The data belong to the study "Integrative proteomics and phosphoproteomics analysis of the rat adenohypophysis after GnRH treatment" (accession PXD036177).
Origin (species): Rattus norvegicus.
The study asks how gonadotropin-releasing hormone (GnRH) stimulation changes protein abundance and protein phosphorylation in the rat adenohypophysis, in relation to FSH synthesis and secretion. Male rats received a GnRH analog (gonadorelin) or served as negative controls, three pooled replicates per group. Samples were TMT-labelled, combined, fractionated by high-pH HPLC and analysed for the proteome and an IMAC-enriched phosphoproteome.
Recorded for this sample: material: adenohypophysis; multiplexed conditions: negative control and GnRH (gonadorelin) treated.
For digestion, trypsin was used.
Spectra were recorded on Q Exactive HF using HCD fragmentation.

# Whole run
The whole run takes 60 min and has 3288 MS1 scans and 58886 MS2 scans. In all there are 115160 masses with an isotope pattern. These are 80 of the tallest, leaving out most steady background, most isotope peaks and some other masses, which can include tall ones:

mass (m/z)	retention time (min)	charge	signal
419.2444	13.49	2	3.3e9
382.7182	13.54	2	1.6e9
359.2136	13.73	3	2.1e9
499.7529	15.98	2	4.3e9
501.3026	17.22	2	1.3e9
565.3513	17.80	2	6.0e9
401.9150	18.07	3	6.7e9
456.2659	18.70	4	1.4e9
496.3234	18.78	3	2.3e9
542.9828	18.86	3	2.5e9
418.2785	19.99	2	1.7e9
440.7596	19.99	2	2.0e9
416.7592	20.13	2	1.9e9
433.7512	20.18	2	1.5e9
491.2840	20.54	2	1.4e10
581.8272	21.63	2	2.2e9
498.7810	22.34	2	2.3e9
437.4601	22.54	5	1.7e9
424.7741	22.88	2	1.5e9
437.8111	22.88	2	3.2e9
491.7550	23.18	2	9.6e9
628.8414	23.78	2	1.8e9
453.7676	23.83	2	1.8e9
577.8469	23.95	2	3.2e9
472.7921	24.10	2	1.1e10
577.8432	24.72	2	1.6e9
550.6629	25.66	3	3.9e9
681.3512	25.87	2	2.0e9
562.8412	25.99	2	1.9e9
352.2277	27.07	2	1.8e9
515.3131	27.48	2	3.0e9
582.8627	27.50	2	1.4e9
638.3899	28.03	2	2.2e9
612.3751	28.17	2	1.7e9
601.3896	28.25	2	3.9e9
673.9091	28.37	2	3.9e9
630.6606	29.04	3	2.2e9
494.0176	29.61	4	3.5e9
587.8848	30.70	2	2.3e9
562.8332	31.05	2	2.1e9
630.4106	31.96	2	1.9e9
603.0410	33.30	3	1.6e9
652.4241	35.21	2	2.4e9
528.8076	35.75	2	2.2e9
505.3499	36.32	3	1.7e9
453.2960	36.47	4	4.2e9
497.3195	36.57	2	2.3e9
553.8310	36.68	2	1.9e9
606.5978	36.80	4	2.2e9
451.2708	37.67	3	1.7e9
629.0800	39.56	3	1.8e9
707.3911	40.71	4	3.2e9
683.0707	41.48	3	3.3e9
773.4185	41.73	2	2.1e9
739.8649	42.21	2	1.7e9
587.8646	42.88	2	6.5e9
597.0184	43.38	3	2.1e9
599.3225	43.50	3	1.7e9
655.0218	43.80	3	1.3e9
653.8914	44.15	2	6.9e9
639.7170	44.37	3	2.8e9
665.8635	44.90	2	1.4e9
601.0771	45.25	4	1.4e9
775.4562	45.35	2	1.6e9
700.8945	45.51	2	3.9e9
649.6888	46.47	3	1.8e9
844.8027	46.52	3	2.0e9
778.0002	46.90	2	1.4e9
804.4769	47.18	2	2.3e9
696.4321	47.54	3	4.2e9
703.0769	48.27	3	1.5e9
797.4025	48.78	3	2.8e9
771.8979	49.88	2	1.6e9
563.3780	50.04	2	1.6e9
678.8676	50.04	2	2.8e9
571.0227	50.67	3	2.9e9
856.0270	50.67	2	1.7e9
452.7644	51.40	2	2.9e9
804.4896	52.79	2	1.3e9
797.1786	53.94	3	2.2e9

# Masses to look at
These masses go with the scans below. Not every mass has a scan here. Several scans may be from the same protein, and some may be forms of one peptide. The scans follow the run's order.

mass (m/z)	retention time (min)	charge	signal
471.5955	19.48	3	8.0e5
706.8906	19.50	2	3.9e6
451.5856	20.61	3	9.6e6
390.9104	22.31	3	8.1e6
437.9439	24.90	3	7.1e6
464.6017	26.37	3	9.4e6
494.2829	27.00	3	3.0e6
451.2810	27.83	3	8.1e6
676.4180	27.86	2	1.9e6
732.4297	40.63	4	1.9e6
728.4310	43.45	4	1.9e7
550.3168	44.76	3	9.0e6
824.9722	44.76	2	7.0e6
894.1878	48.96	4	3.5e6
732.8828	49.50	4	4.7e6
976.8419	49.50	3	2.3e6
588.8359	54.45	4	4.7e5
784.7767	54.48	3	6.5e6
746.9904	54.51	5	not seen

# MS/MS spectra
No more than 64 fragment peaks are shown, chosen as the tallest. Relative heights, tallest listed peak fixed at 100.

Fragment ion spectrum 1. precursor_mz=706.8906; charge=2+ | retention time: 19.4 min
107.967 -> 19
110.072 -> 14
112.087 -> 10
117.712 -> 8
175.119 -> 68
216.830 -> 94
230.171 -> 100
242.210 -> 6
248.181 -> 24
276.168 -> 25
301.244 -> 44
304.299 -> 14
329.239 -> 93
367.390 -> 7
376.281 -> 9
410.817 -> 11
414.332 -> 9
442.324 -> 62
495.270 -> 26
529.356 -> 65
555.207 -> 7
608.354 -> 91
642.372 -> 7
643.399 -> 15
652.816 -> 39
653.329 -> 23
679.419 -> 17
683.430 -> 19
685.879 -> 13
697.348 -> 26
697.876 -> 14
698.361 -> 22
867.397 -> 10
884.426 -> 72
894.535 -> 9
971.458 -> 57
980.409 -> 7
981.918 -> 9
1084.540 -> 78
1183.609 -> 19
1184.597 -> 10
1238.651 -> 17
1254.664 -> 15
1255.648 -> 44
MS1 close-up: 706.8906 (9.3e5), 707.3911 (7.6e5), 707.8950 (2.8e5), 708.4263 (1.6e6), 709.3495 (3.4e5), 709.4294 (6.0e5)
ID: (+229.16)-VISPGPNSQER - confident
Interpreted peaks: [(112.087, "imm. R-17"), (175.119, "y1"), (230.171, "cleaved tag"), (301.244, "a1"), (329.239, "b1"), (414.332, "a2"), (442.324, "b2"), (529.356, "b3"), (683.430, "b5"), (867.397, "y8-17"), (884.426, "y8"), (894.535, "b7"), (971.458, "y9"), (1084.540, "y10"), (1238.651, "b10")]

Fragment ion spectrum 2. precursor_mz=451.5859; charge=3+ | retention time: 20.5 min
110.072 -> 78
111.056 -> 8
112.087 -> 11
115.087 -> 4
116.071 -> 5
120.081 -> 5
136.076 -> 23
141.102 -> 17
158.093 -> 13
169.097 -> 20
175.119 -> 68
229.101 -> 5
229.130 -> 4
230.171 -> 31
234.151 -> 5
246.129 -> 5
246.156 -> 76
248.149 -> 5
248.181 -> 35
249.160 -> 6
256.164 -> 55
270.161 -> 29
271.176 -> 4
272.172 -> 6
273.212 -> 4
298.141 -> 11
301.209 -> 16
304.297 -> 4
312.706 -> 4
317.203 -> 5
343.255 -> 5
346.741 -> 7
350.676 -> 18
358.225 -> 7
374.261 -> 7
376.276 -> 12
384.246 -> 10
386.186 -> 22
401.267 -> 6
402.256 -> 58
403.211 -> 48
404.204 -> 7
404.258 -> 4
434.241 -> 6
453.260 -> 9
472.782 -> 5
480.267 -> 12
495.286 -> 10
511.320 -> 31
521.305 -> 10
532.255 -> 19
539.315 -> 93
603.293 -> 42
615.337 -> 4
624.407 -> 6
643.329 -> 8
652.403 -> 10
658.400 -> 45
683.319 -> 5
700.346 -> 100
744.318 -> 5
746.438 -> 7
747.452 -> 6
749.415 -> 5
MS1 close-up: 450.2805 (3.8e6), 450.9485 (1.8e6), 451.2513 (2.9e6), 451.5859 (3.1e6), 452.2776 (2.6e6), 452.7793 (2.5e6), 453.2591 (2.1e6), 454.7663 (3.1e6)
ID: (+229.16)-ATHLPAEPMR selected as M+1 - confident
Interpreted peaks: [(110.072, "imm. H"), (112.087, "imm. R-17"), (141.102, "int(PA-28)"), (158.093, "y1-17"), (169.097, "int(PA)"), (175.119, "y1"), (229.101, "int(PM)"), (230.171, "cleaved tag"), (270.161, "b3(2+)"), (273.212, "a1"), (298.141, "int(PAE)"), (301.209, "b1"), (350.676, "y6(2+)"), (374.261, "a2"), (384.246, "b2-18"), (386.186, "y3-17"), (402.256, "b2"), (403.211, "y3"), (511.320, "a3"), (521.305, "b3-18"), (532.255, "y4"), (539.315, "b3"), (603.293, "y5"), (624.407, "a4"), (652.403, "b4"), (683.319, "y6-17"), (700.346, "y6")]

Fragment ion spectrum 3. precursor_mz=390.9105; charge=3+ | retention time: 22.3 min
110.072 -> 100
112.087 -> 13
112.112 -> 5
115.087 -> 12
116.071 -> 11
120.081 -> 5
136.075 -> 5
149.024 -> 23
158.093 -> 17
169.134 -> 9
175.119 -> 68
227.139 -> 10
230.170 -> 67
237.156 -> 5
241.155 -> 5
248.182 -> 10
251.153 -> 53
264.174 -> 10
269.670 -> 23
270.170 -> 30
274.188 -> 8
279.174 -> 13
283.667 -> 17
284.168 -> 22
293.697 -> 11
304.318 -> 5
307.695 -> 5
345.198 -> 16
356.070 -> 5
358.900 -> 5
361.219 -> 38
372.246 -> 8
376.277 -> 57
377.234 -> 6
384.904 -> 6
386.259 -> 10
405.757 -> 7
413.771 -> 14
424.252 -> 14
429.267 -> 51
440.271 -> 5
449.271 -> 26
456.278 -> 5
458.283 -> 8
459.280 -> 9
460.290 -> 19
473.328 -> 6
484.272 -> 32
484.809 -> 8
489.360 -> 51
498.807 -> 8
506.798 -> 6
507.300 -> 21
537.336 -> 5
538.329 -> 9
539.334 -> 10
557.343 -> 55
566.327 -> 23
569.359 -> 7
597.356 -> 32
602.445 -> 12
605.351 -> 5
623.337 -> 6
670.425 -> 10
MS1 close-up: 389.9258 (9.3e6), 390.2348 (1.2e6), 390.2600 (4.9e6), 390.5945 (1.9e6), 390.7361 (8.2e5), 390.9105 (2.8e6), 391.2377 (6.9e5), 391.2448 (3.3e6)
ID: (+229.16)-DRLPVSVR - confident
Interpreted peaks: [(112.087, "imm. R-17"), (158.093, "y1-17"), (175.119, "y1"), (230.170, "cleaved tag"), (251.153, "b2(2+)"), (270.170, "y5-18(2+)"), (274.188, "y2"), (279.174, "y5(2+)"), (307.695, "b3(2+)"), (345.198, "b1"), (361.219, "y3"), (384.904, "p-18(3+)"), (405.757, "b5(2+)"), (413.771, "y7(2+)"), (440.271, "b6-18(2+)"), (449.271, "b6(2+)"), (460.290, "y4"), (484.272, "b2-17"), (498.807, "b7(2+)"), (539.334, "y5-18"), (557.343, "y5"), (597.356, "b3-17"), (670.425, "y6")]

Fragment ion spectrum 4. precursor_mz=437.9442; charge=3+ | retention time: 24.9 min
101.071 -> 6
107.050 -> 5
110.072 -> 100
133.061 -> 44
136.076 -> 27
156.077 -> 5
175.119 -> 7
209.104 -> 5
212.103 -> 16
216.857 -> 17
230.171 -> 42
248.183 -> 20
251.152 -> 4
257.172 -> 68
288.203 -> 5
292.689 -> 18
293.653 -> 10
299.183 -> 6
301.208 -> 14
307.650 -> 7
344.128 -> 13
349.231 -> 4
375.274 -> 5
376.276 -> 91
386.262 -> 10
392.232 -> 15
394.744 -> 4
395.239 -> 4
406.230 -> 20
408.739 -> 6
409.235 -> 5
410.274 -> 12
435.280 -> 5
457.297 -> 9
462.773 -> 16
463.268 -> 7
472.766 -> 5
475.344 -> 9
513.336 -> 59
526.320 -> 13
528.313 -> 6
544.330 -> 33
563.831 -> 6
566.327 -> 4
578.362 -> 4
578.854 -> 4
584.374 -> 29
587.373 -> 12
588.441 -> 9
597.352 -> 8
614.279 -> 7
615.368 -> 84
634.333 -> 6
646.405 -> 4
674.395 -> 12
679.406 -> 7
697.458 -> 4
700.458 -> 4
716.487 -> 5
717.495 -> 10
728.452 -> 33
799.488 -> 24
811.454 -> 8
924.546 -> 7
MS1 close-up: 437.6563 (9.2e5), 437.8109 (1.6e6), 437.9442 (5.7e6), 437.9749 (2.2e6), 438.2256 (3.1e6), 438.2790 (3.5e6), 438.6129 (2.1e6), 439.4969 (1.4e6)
ID: (+229.16)-GVASALAHK(+229.16) - confident
Interpreted peaks: [(110.072, "imm. H"), (209.104, "int(AH)"), (230.171, "cleaved tag"), (257.172, "y2(2+)"), (292.689, "y3(2+)"), (349.231, "y4(2+)"), (376.276, "y1"), (386.262, "b2"), (457.297, "b3"), (513.336, "y2"), (526.320, "b4-18"), (544.330, "b4"), (584.374, "y3"), (587.373, "a5"), (597.352, "b5-18"), (615.368, "b5"), (697.458, "y4"), (700.458, "a6"), (728.452, "b6"), (799.488, "b7")]

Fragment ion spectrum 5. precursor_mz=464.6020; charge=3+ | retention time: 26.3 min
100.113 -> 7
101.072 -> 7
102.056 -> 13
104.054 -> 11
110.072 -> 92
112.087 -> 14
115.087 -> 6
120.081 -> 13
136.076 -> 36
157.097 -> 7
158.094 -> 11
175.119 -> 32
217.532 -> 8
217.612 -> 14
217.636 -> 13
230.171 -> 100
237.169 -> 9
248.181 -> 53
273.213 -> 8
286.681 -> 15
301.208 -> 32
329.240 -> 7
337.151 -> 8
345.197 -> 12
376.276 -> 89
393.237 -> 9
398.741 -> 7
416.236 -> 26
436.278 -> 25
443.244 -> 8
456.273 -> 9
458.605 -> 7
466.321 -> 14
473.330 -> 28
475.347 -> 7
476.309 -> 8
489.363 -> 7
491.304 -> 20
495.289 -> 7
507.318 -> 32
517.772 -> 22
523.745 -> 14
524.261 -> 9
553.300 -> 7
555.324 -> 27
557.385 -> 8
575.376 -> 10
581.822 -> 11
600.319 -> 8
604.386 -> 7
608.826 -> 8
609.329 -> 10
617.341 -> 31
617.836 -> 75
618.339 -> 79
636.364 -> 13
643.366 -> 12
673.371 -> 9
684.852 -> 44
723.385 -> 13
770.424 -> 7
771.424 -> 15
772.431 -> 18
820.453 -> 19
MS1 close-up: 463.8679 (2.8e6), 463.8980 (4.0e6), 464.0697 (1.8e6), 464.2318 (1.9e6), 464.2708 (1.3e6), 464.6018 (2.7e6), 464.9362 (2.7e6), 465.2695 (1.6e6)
ID: (+229.16)-WRPSEMK(+229.16) - confident
Interpreted peaks: [(102.056, "imm. E"), (104.054, "imm. M"), (112.087, "imm. R-17"), (230.171, "cleaved tag"), (286.681, "b2(2+)"), (376.276, "y1"), (443.244, "b5(2+)"), (458.605, "p-18(3+)"), (507.318, "y2"), (555.324, "b2-17"), (618.339, "y3-18"), (636.364, "y3"), (723.385, "y4"), (820.453, "y5")]

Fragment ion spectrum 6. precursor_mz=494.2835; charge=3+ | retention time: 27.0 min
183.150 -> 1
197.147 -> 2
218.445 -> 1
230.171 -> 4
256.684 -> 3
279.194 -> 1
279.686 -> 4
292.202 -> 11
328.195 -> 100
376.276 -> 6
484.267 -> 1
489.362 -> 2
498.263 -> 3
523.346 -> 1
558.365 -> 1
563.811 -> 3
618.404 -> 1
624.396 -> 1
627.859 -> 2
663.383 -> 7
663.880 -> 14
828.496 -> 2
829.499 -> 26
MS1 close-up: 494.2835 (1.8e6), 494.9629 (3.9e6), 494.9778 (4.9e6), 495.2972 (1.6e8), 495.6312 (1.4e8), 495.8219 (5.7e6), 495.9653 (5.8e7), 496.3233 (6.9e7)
ID: (+229.16)-HQNTFTFK(+229.16) - fairly confident
Interpreted peaks: [(230.171, "cleaved tag"), (376.276, "y1"), (523.346, "y2"), (624.396, "y3")]

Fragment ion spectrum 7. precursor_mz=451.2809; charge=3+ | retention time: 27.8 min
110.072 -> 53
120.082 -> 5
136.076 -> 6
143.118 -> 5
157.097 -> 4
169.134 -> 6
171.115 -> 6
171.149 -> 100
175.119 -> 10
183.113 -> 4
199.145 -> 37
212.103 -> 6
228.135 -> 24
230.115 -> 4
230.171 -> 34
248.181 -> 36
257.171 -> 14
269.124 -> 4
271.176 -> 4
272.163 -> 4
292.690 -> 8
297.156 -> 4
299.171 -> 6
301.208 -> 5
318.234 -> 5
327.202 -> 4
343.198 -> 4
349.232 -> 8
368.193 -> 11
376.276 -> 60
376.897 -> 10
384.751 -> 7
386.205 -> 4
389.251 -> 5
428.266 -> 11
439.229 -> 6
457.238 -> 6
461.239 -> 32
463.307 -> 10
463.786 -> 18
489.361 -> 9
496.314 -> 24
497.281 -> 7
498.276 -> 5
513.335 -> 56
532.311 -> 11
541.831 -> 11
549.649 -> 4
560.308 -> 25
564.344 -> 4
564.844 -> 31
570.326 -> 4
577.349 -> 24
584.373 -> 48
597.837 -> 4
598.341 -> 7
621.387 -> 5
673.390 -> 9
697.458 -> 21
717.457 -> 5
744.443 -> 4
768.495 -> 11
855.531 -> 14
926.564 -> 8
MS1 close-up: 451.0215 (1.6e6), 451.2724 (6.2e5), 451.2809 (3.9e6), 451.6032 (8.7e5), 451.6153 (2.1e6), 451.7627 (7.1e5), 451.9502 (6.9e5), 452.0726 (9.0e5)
Relative to scan 4, the neutral mass is about 40.01 Da heavier. Shared peaks include that scan's y1, y2, y2(2+), y3, y3(2+), y4 and y4(2+).
ID: VVAGVASALAHK(+229.16) - confident
Interpreted peaks: [(110.072, "imm. H"), (143.118, "int(VA-28)"), (157.097, "int(GV)"), (171.115, "int(VA)"), (171.149, "a2"), (199.145, "b2"), (212.103, "int(ASA-18)"), (228.135, "int(VAG)"), (230.115, "int(ASA)"), (230.171, "cleaved tag"), (257.171, "y2(2+)"), (272.163, "int(SAL)"), (292.690, "y3(2+)"), (299.171, "int(AGVA)"), (327.202, "b4"), (343.198, "int(ASAL)"), (349.232, "y4(2+)"), (376.276, "y1"), (384.751, "y5(2+)"), (428.266, "y6(2+)"), (463.786, "y7(2+)"), (496.314, "y2-17"), (513.335, "y2"), (541.831, "y9(2+)"), (577.349, "y10(2+)"), (584.373, "y3"), (697.458, "y4"), (768.495, "y5"), (855.531, "y6"), (926.564, "y7")]

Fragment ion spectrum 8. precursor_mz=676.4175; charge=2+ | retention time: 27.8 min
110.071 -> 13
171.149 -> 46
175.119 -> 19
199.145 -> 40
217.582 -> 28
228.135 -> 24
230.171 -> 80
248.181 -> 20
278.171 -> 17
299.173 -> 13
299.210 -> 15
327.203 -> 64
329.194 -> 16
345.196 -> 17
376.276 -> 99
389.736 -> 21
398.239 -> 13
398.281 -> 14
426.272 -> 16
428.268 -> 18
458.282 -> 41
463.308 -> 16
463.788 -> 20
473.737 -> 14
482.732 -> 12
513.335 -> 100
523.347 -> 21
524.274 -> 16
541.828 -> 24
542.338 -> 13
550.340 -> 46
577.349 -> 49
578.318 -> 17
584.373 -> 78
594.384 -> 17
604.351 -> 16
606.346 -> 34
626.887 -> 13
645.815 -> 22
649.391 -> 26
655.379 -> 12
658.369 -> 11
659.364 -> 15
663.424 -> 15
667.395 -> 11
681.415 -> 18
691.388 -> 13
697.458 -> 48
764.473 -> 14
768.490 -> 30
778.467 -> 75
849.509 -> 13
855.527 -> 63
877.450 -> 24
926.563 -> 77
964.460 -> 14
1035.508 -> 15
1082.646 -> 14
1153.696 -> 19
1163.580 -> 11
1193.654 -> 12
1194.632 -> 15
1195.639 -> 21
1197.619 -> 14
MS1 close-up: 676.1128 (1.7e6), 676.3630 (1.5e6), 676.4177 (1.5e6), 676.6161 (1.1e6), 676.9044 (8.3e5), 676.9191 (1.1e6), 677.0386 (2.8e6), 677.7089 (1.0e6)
The same neutral mass as scan 7, in a different charge state and at about the same time. Recurring here: scan 7's y4, y5, y6, y6(2+), y7, y7(2+), y9(2+) and y10(2+).
ID: VVAGVASALAHK(+229.16) - confident
Interpreted peaks: [(110.071, "imm. H"), (171.149, "a2"), (199.145, "b2"), (228.135, "int(VAG)"), (230.171, "cleaved tag"), (299.173, "int(AGVA)"), (299.210, "a4"), (327.203, "b4"), (376.276, "y1"), (426.272, "b5"), (428.268, "y6(2+)"), (463.788, "y7(2+)"), (513.335, "y2"), (541.828, "y9(2+)"), (577.349, "y10(2+)"), (584.373, "y3"), (626.887, "y11(2+)"), (655.379, "b8"), (697.458, "y4"), (768.490, "y5"), (855.527, "y6"), (926.563, "y7"), (1082.646, "y9"), (1153.696, "y10")]

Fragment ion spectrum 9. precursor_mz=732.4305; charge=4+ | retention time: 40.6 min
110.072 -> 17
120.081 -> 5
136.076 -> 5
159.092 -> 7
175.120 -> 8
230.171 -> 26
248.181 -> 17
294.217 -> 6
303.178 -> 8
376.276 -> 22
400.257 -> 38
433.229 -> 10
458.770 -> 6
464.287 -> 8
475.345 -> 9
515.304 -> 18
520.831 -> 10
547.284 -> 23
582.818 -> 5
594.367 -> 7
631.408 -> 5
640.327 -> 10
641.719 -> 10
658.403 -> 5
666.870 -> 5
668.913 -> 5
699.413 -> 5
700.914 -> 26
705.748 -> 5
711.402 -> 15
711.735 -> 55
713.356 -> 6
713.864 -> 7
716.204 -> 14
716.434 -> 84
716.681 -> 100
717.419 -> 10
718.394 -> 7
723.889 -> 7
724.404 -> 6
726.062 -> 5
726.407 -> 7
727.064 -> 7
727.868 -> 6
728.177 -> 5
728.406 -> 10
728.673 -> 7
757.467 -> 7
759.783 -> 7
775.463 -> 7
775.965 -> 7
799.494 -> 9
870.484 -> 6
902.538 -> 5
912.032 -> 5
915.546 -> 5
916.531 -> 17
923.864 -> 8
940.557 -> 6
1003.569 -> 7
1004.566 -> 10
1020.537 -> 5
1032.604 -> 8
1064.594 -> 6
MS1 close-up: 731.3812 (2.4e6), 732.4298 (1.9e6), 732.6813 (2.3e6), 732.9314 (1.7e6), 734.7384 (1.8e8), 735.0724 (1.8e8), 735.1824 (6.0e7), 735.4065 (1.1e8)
ID: (+229.16)-K(+229.16)PDQIFQSYK(+229.16)PGEVM(+15.99)VK(+229.16) - confident
Interpreted peaks: [(120.081, "imm. F"), (136.076, "imm. Y"), (230.171, "cleaved tag"), (294.217, "b1(2+)"), (303.178, "y3-17(2+)"), (376.276, "y1"), (400.257, "b3(2+)"), (464.287, "b4(2+)"), (475.345, "y2"), (520.831, "b5(2+)"), (594.367, "b6(2+)"), (641.719, "b10(3+)"), (658.403, "b7(2+)"), (716.434, "p-64(4+)"), (716.681, "p-64(4+) iso1"), (728.177, "p-17(4+)"), (799.494, "b3"), (870.484, "y11(2+)"), (1004.566, "y7"), (1032.604, "y14-64(2+)"), (1064.594, "y14(2+)")]

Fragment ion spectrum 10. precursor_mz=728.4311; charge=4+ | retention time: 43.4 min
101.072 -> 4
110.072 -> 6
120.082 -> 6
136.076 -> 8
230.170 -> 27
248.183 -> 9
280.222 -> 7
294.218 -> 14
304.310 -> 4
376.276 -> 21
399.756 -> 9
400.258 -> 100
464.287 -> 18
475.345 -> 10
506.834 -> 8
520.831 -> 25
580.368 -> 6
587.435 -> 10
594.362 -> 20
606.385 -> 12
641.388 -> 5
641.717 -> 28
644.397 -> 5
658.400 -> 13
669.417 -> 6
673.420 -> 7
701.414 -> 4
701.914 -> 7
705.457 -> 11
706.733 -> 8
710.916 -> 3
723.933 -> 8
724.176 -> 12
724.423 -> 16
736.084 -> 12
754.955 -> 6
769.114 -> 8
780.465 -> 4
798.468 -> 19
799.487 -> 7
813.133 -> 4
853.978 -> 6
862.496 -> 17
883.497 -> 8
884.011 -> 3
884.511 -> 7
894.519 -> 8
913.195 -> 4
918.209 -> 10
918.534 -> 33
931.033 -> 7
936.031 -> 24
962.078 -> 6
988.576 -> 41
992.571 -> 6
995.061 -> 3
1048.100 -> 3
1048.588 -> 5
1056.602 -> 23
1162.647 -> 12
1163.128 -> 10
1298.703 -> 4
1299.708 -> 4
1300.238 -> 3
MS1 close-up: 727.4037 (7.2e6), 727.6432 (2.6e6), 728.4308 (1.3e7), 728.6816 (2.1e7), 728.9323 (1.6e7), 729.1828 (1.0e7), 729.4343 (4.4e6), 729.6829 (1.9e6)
Compared with scan 9, this peptide measures about 16.00 Da lighter. Shared peaks include that scan's b3(2+), b4(2+), b5(2+), b6(2+), b7(2+), b10(3+), y1 and y2. Shifted by that mass, divided by the ion's charge: that scan's y7 to 988.576, y11(2+) to 862.496, y14(2+) to 1056.602.
ID: (+229.16)-K(+229.16)PDQIFQSYK(+229.16)PGEVMVK(+229.16) - confident
Interpreted peaks: [(101.072, "imm. Q"), (120.082, "imm. F"), (136.076, "imm. Y"), (230.170, "cleaved tag"), (294.218, "b1(2+)"), (376.276, "y1"), (400.258, "b3(2+)"), (464.287, "b4(2+)"), (475.345, "y2"), (520.831, "b5(2+)"), (587.435, "b1"), (594.362, "b6(2+)"), (606.385, "y3"), (641.388, "int(K(+229.16)PGE)"), (641.717, "b10(3+)"), (658.400, "b7(2+)"), (673.420, "y8(2+)"), (701.914, "b8(2+)"), (705.457, "y4"), (723.933, "p-18(4+)"), (724.176, "p-17(4+)"), (724.423, "p-17(4+) iso1"), (736.084, "b13(3+)"), (754.955, "y9(2+)"), (769.114, "b14(3+)"), (798.468, "y10(2+)"), (853.978, "y11-17(2+)"), (862.496, "y11(2+)"), (936.031, "y12(2+)"), (962.078, "b10(2+)"), (988.576, "y7"), (992.571, "y13(2+)"), (1048.100, "y14-17(2+)"), (1056.602, "y14(2+)"), (1162.647, "y16(2+)")]

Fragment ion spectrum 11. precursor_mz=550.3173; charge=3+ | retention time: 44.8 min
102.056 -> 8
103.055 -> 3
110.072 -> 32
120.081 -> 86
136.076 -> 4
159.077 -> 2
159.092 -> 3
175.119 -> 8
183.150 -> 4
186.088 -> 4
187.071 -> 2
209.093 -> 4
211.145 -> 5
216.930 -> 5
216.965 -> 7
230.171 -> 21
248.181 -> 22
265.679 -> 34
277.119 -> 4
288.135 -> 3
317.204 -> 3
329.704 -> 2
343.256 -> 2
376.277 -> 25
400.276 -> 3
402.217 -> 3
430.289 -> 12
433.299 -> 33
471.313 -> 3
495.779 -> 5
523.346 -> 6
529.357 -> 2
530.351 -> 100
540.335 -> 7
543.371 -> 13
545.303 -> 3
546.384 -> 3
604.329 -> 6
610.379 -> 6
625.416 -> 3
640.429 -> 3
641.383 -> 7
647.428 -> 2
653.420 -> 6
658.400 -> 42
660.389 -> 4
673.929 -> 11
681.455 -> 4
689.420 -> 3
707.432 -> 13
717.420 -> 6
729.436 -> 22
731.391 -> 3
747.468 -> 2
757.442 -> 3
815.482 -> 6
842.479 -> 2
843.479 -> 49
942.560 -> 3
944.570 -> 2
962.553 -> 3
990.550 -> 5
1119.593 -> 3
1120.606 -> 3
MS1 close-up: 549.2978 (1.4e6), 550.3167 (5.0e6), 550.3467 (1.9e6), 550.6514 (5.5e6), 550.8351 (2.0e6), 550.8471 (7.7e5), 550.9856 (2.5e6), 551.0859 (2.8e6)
ID: (+229.16)-SLLDANFEPGK(+229.16) - confident
Interpreted peaks: [(102.056, "imm. E"), (120.081, "imm. F"), (159.077, "int(DA-28)"), (186.088, "int(AN)"), (187.071, "int(DA)"), (230.171, "cleaved tag"), (265.679, "y3(2+)"), (277.119, "int(FE)"), (317.204, "b1"), (376.277, "y1"), (430.289, "b2"), (433.299, "y2"), (530.351, "y3"), (543.371, "b3"), (641.383, "y4-18"), (658.400, "b4"), (729.436, "b5"), (815.482, "a6"), (843.479, "b6"), (962.553, "a7"), (990.550, "b7"), (1119.593, "b8"), (1120.606, "b8 iso1")]

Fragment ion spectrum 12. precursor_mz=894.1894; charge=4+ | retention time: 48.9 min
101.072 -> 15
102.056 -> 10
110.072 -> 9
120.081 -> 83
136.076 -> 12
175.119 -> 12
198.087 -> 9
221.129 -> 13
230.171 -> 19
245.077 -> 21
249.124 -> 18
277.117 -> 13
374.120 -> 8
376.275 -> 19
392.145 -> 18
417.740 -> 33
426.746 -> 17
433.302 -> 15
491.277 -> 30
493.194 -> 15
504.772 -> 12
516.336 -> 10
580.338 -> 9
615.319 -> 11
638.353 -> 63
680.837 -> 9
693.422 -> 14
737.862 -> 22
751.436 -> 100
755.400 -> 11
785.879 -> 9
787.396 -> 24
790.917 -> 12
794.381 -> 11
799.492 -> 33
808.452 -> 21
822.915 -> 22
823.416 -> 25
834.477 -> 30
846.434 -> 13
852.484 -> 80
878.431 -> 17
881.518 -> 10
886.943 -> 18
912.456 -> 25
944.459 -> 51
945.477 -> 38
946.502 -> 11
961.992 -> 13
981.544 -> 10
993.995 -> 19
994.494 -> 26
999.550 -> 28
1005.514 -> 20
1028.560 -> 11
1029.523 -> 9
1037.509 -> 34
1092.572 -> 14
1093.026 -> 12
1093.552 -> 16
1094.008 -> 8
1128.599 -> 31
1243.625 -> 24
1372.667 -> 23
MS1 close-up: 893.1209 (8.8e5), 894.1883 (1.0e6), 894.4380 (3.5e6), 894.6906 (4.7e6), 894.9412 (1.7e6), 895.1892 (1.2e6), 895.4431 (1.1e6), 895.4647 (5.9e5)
ID: (+229.16)-GFGFITFEDEQSVDQAVNMHFHDIM(+15.99)GK(+229.16) - confident
Interpreted peaks: [(101.072, "imm. Q"), (102.056, "imm. E"), (110.072, "imm. H"), (120.081, "imm. F"), (221.129, "int(TF-28)"), (230.171, "cleaved tag"), (245.077, "int(ED)"), (249.124, "int(TF)"), (277.117, "int(FE)"), (374.120, "int(EDE)"), (376.275, "y1"), (392.145, "int(FED)"), (433.302, "y2"), (491.277, "b3"), (493.194, "int(TFED)"), (516.336, "y3-64"), (580.338, "y3"), (615.319, "y8(2+)"), (638.353, "b4"), (680.837, "y9(2+)"), (693.422, "y4"), (737.862, "y10(2+)"), (751.436, "b5"), (755.400, "y11-64(2+)"), (785.879, "y25(4+)"), (787.396, "y11(2+)"), (790.917, "y12-64(2+)"), (808.452, "y5"), (822.915, "y12(2+)"), (823.416, "y12(2+) iso1"), (834.477, "b6-18"), (852.484, "b6"), (878.431, "y13-17(2+)"), (886.943, "y13(2+)"), (912.456, "y14-64(2+)"), (944.459, "y14(2+)"), (961.992, "y15-64(2+)"), (981.544, "b7-18"), (993.995, "y15(2+)"), (994.494, "y15(2+) iso1"), (999.550, "b7"), (1005.514, "y16-64(2+)"), (1037.509, "y16(2+)"), (1092.572, "y7"), (1093.026, "y17-17(2+)"), (1128.599, "b8"), (1243.625, "b9"), (1372.667, "b10")]

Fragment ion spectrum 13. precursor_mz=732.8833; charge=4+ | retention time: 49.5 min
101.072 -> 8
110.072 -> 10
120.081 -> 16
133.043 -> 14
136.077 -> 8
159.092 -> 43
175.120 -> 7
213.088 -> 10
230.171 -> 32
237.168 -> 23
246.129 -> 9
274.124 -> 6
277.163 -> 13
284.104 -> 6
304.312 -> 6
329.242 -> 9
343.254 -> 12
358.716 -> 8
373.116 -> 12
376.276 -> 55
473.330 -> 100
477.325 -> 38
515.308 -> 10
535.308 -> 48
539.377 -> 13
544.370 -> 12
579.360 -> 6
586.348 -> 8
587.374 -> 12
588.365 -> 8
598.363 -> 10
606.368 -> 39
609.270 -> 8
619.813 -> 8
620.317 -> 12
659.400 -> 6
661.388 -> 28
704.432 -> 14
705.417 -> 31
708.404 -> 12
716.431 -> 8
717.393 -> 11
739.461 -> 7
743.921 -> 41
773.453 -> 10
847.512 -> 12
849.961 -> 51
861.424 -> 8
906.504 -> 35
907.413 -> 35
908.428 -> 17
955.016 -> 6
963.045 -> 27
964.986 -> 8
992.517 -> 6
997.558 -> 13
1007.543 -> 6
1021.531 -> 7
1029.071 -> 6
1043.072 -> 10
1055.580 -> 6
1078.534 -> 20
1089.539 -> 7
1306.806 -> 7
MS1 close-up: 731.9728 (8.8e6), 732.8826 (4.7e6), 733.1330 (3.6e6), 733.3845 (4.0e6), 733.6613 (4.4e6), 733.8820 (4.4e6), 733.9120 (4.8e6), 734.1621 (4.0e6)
ID: (+229.16)-GTFPC(+57.02)DISVLDIHQDLDWNPK(+229.16) - fairly confident
Interpreted peaks: [(101.072, "imm. Q"), (110.072, "imm. H"), (120.081, "imm. F"), (133.043, "imm. C(cam)"), (159.092, "imm. W"), (230.171, "cleaved tag"), (237.168, "y2(2+)"), (373.116, "int(PC(+57.02)D)"), (376.276, "y1"), (473.330, "y2"), (535.308, "b3"), (587.374, "y3"), (773.453, "y4"), (907.413, "b6"), (955.016, "y14(2+)"), (1078.534, "b17(2+)")]
Probable co-eluting peptide: (+229.16)-GLDWVK(+229.16)EEAPDILC(+57.02)LQETK(+229.16) (4+), giving y2 477.325, b3 515.308, y3 606.368, y5 847.512, y6 1007.543

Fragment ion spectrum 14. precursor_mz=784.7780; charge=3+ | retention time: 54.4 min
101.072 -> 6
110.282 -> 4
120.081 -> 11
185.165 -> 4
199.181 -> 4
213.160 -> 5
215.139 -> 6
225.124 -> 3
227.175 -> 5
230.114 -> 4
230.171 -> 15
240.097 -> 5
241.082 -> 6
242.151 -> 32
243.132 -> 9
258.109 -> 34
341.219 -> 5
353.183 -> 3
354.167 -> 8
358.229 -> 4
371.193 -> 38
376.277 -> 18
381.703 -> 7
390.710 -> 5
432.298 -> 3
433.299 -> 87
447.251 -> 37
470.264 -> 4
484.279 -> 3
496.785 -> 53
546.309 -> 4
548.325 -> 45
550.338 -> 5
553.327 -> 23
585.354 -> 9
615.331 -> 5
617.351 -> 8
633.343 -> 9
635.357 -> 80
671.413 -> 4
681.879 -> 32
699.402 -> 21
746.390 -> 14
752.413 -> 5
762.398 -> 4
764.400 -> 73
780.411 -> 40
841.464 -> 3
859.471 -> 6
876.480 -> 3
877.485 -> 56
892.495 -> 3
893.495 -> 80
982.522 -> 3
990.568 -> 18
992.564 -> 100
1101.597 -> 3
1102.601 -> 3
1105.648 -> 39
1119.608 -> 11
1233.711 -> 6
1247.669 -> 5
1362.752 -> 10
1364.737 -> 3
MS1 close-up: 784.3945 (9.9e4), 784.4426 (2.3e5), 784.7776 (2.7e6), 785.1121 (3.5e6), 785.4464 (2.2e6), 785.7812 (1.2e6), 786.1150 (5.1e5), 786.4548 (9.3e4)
ID: (+229.16)-QSTSFLVLQEILESDGK(+229.16) - confident
Interpreted peaks: [(101.072, "imm. Q"), (120.081, "imm. F"), (185.165, "int(LV-28)"), (199.181, "int(IL-28)"), (213.160, "int(LV)"), (215.139, "int(EI-28)"), (225.124, "int(EI-18)"), (227.175, "int(IL)"), (230.114, "int(QE-28)"), (230.171, "cleaved tag"), (240.097, "int(QE-18)"), (242.151, "int(LQ)"), (243.132, "int(EI)"), (258.109, "int(QE)"), (341.219, "int(VLQ)"), (353.183, "int(LQE-18)"), (358.229, "b1"), (371.193, "int(LQE)"), (376.277, "y1"), (433.299, "y2"), (470.264, "int(VLQE)"), (484.279, "int(LQEI)"), (546.309, "b3"), (548.325, "y3"), (615.331, "b4-18"), (617.351, "y4-18"), (633.343, "b4"), (635.357, "y4"), (746.390, "y5-18"), (752.413, "a5"), (762.398, "b5-18"), (764.400, "y5"), (780.411, "b5"), (859.471, "y6-18"), (877.485, "y6"), (893.495, "b6"), (990.568, "y7"), (992.564, "b7"), (1101.597, "y8-18"), (1102.601, "y8-18 iso1"), (1105.648, "b8"), (1119.608, "y8"), (1233.711, "b9"), (1247.669, "y9"), (1362.752, "b10")]

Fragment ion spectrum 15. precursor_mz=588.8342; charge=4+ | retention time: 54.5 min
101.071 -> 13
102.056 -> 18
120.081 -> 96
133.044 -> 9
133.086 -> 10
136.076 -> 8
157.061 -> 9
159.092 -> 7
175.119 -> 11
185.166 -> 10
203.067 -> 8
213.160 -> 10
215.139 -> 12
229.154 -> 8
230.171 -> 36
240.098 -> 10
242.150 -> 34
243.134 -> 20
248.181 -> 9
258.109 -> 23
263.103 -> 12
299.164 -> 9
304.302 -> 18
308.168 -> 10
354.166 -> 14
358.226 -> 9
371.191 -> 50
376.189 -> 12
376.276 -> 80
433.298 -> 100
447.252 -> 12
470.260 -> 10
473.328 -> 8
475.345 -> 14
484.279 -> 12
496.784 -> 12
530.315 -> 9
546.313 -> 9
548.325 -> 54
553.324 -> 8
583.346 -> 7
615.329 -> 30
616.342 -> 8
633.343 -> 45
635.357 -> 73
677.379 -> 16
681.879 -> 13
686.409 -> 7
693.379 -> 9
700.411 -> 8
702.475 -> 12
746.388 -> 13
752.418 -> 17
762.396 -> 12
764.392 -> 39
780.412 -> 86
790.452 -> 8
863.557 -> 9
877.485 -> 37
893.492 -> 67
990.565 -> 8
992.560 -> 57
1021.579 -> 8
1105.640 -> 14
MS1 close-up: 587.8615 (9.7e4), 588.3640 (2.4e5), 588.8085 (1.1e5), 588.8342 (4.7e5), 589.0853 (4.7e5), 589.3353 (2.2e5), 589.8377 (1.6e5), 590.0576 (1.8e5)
Same neutral mass as scan 14, in a different charge state and at about the same time. Shared peaks include that scan's b8, y1, y2, y3, y4, y5, y6 and y7.
ID: (+229.16)-QSTSFLVLQEILESDGK(+229.16) - confident
Interpreted peaks: [(101.071, "imm. Q"), (102.056, "imm. E"), (120.081, "imm. F"), (185.166, "int(LV-28)"), (203.067, "int(SD)"), (213.160, "int(LV)"), (215.139, "int(EI-28)"), (230.171, "cleaved tag"), (240.098, "int(QE-18)"), (242.150, "int(LQ)"), (243.134, "int(EI)"), (258.109, "int(QE)"), (358.226, "b1"), (371.191, "int(LQE)"), (376.276, "y1"), (433.298, "y2"), (470.260, "int(VLQE)"), (484.279, "int(LQEI)"), (530.315, "y3-18"), (546.313, "b3"), (548.325, "y3"), (615.329, "b4-18"), (633.343, "b4"), (635.357, "y4"), (746.388, "y5-18"), (752.418, "a5"), (762.396, "b5-18"), (764.392, "y5"), (780.412, "b5"), (877.485, "y6"), (893.492, "b6"), (990.565, "y7"), (992.560, "b7"), (1105.640, "b8")]

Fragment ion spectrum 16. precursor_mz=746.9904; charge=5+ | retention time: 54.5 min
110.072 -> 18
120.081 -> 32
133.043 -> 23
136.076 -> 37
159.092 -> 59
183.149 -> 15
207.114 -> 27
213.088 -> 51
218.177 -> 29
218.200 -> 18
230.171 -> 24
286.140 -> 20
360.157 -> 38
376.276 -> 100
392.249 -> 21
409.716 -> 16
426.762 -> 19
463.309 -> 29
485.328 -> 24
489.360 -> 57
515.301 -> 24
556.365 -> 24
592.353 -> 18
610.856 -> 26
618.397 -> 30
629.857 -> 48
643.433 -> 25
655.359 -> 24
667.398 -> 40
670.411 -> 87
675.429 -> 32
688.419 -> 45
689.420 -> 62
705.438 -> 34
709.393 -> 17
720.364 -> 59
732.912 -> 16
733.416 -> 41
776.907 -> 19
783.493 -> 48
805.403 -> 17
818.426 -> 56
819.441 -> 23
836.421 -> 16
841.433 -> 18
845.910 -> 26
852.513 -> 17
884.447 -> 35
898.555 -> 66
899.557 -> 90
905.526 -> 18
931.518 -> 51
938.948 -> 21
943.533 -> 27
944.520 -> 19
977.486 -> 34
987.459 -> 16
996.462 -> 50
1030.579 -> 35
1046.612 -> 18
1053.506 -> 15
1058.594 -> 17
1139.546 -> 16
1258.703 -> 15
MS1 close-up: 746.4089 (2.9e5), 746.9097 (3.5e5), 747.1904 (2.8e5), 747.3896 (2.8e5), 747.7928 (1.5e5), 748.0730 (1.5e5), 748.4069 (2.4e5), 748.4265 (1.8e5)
ID: (+229.16)-AAIANLC(+57.02)IGDLITAIDGEDTSSMTHLEAQNK(+229.16) - fairly confident
Interpreted peaks: [(110.072, "imm. H"), (133.043, "imm. C(cam)"), (230.171, "cleaved tag"), (286.140, "int(IGD)"), (376.276, "y1"), (485.328, "b3"), (556.365, "b4"), (670.411, "b5"), (689.420, "y4"), (783.493, "b6"), (845.910, "y13(2+)"), (938.948, "y15(2+)"), (943.533, "b7"), (987.459, "y16-18(2+)"), (996.462, "y16(2+)")]

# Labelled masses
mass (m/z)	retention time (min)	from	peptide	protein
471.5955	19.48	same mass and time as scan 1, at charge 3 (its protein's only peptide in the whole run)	(+229.16)-VISPGPNSQER	Palmd (rests on one peptide)
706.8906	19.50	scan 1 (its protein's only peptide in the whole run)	(+229.16)-VISPGPNSQER	Palmd (rests on one peptide)
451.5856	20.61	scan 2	(+229.16)-ATHLPAEPMR selected as M+1	Usp47
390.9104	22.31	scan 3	(+229.16)-DRLPVSVR	Aarsd1
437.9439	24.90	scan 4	(+229.16)-GVASALAHK(+229.16)	Hbb (or a close relative)
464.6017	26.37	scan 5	(+229.16)-WRPSEMK(+229.16)	Usp47
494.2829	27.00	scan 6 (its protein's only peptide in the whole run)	(+229.16)-HQNTFTFK(+229.16)	Uncharacterized protein C9orf85 homolog (Q68FU5) (rests on one peptide)
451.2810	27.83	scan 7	VVAGVASALAHK(+229.16)	Hbb (or a close relative)
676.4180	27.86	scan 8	VVAGVASALAHK(+229.16)	Hbb (or a close relative)
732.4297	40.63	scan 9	(+229.16)-K(+229.16)PDQIFQSYK(+229.16)PGEVM(+15.99)VK(+229.16)	Usp47
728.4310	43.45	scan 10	(+229.16)-K(+229.16)PDQIFQSYK(+229.16)PGEVMVK(+229.16)	Usp47
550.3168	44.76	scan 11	(+229.16)-SLLDANFEPGK(+229.16)	Usp47
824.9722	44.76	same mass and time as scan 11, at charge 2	(+229.16)-SLLDANFEPGK(+229.16)	Usp47
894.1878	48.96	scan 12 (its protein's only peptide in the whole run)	(+229.16)-GFGFITFEDEQSVDQAVNMHFHDIM(+15.99)GK(+229.16)	Dazap1 (rests on one peptide)
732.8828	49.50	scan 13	(+229.16)-GTFPC(+57.02)DISVLDIHQDLDWNPK(+229.16)	Usp47
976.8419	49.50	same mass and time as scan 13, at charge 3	(+229.16)-GTFPC(+57.02)DISVLDIHQDLDWNPK(+229.16)	Usp47
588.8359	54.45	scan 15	(+229.16)-QSTSFLVLQEILESDGK(+229.16)	Pdlim1
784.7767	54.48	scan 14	(+229.16)-QSTSFLVLQEILESDGK(+229.16)	Pdlim1
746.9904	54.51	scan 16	(+229.16)-AAIANLC(+57.02)IGDLITAIDGEDTSSMTHLEAQNK(+229.16)	Pdlim1

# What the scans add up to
- Scans 2, 5, 9, 10, 11 and 13: 5 peptides of Ubiquitin carboxyl-terminal hydrolase 47 (Usp47, A0A8I6A571). These scans cover residues 111-121, 721-737, 772-781, 1252-1258 and 1297-1317 of its 1395 residues.
- Scans 4, 7 and 8: 2 peptides of Hemoglobin subunit beta-1 (Hbb, P02091). These scans cover residues 134-145 of its 147 residues. Each could also come from a close relative.
- Scans 14, 15 and 16: 2 peptides of PDZ and LIM domain protein 1 (Pdlim1, P52944). These scans cover residues 39-69 and 210-226 of its 327 residues.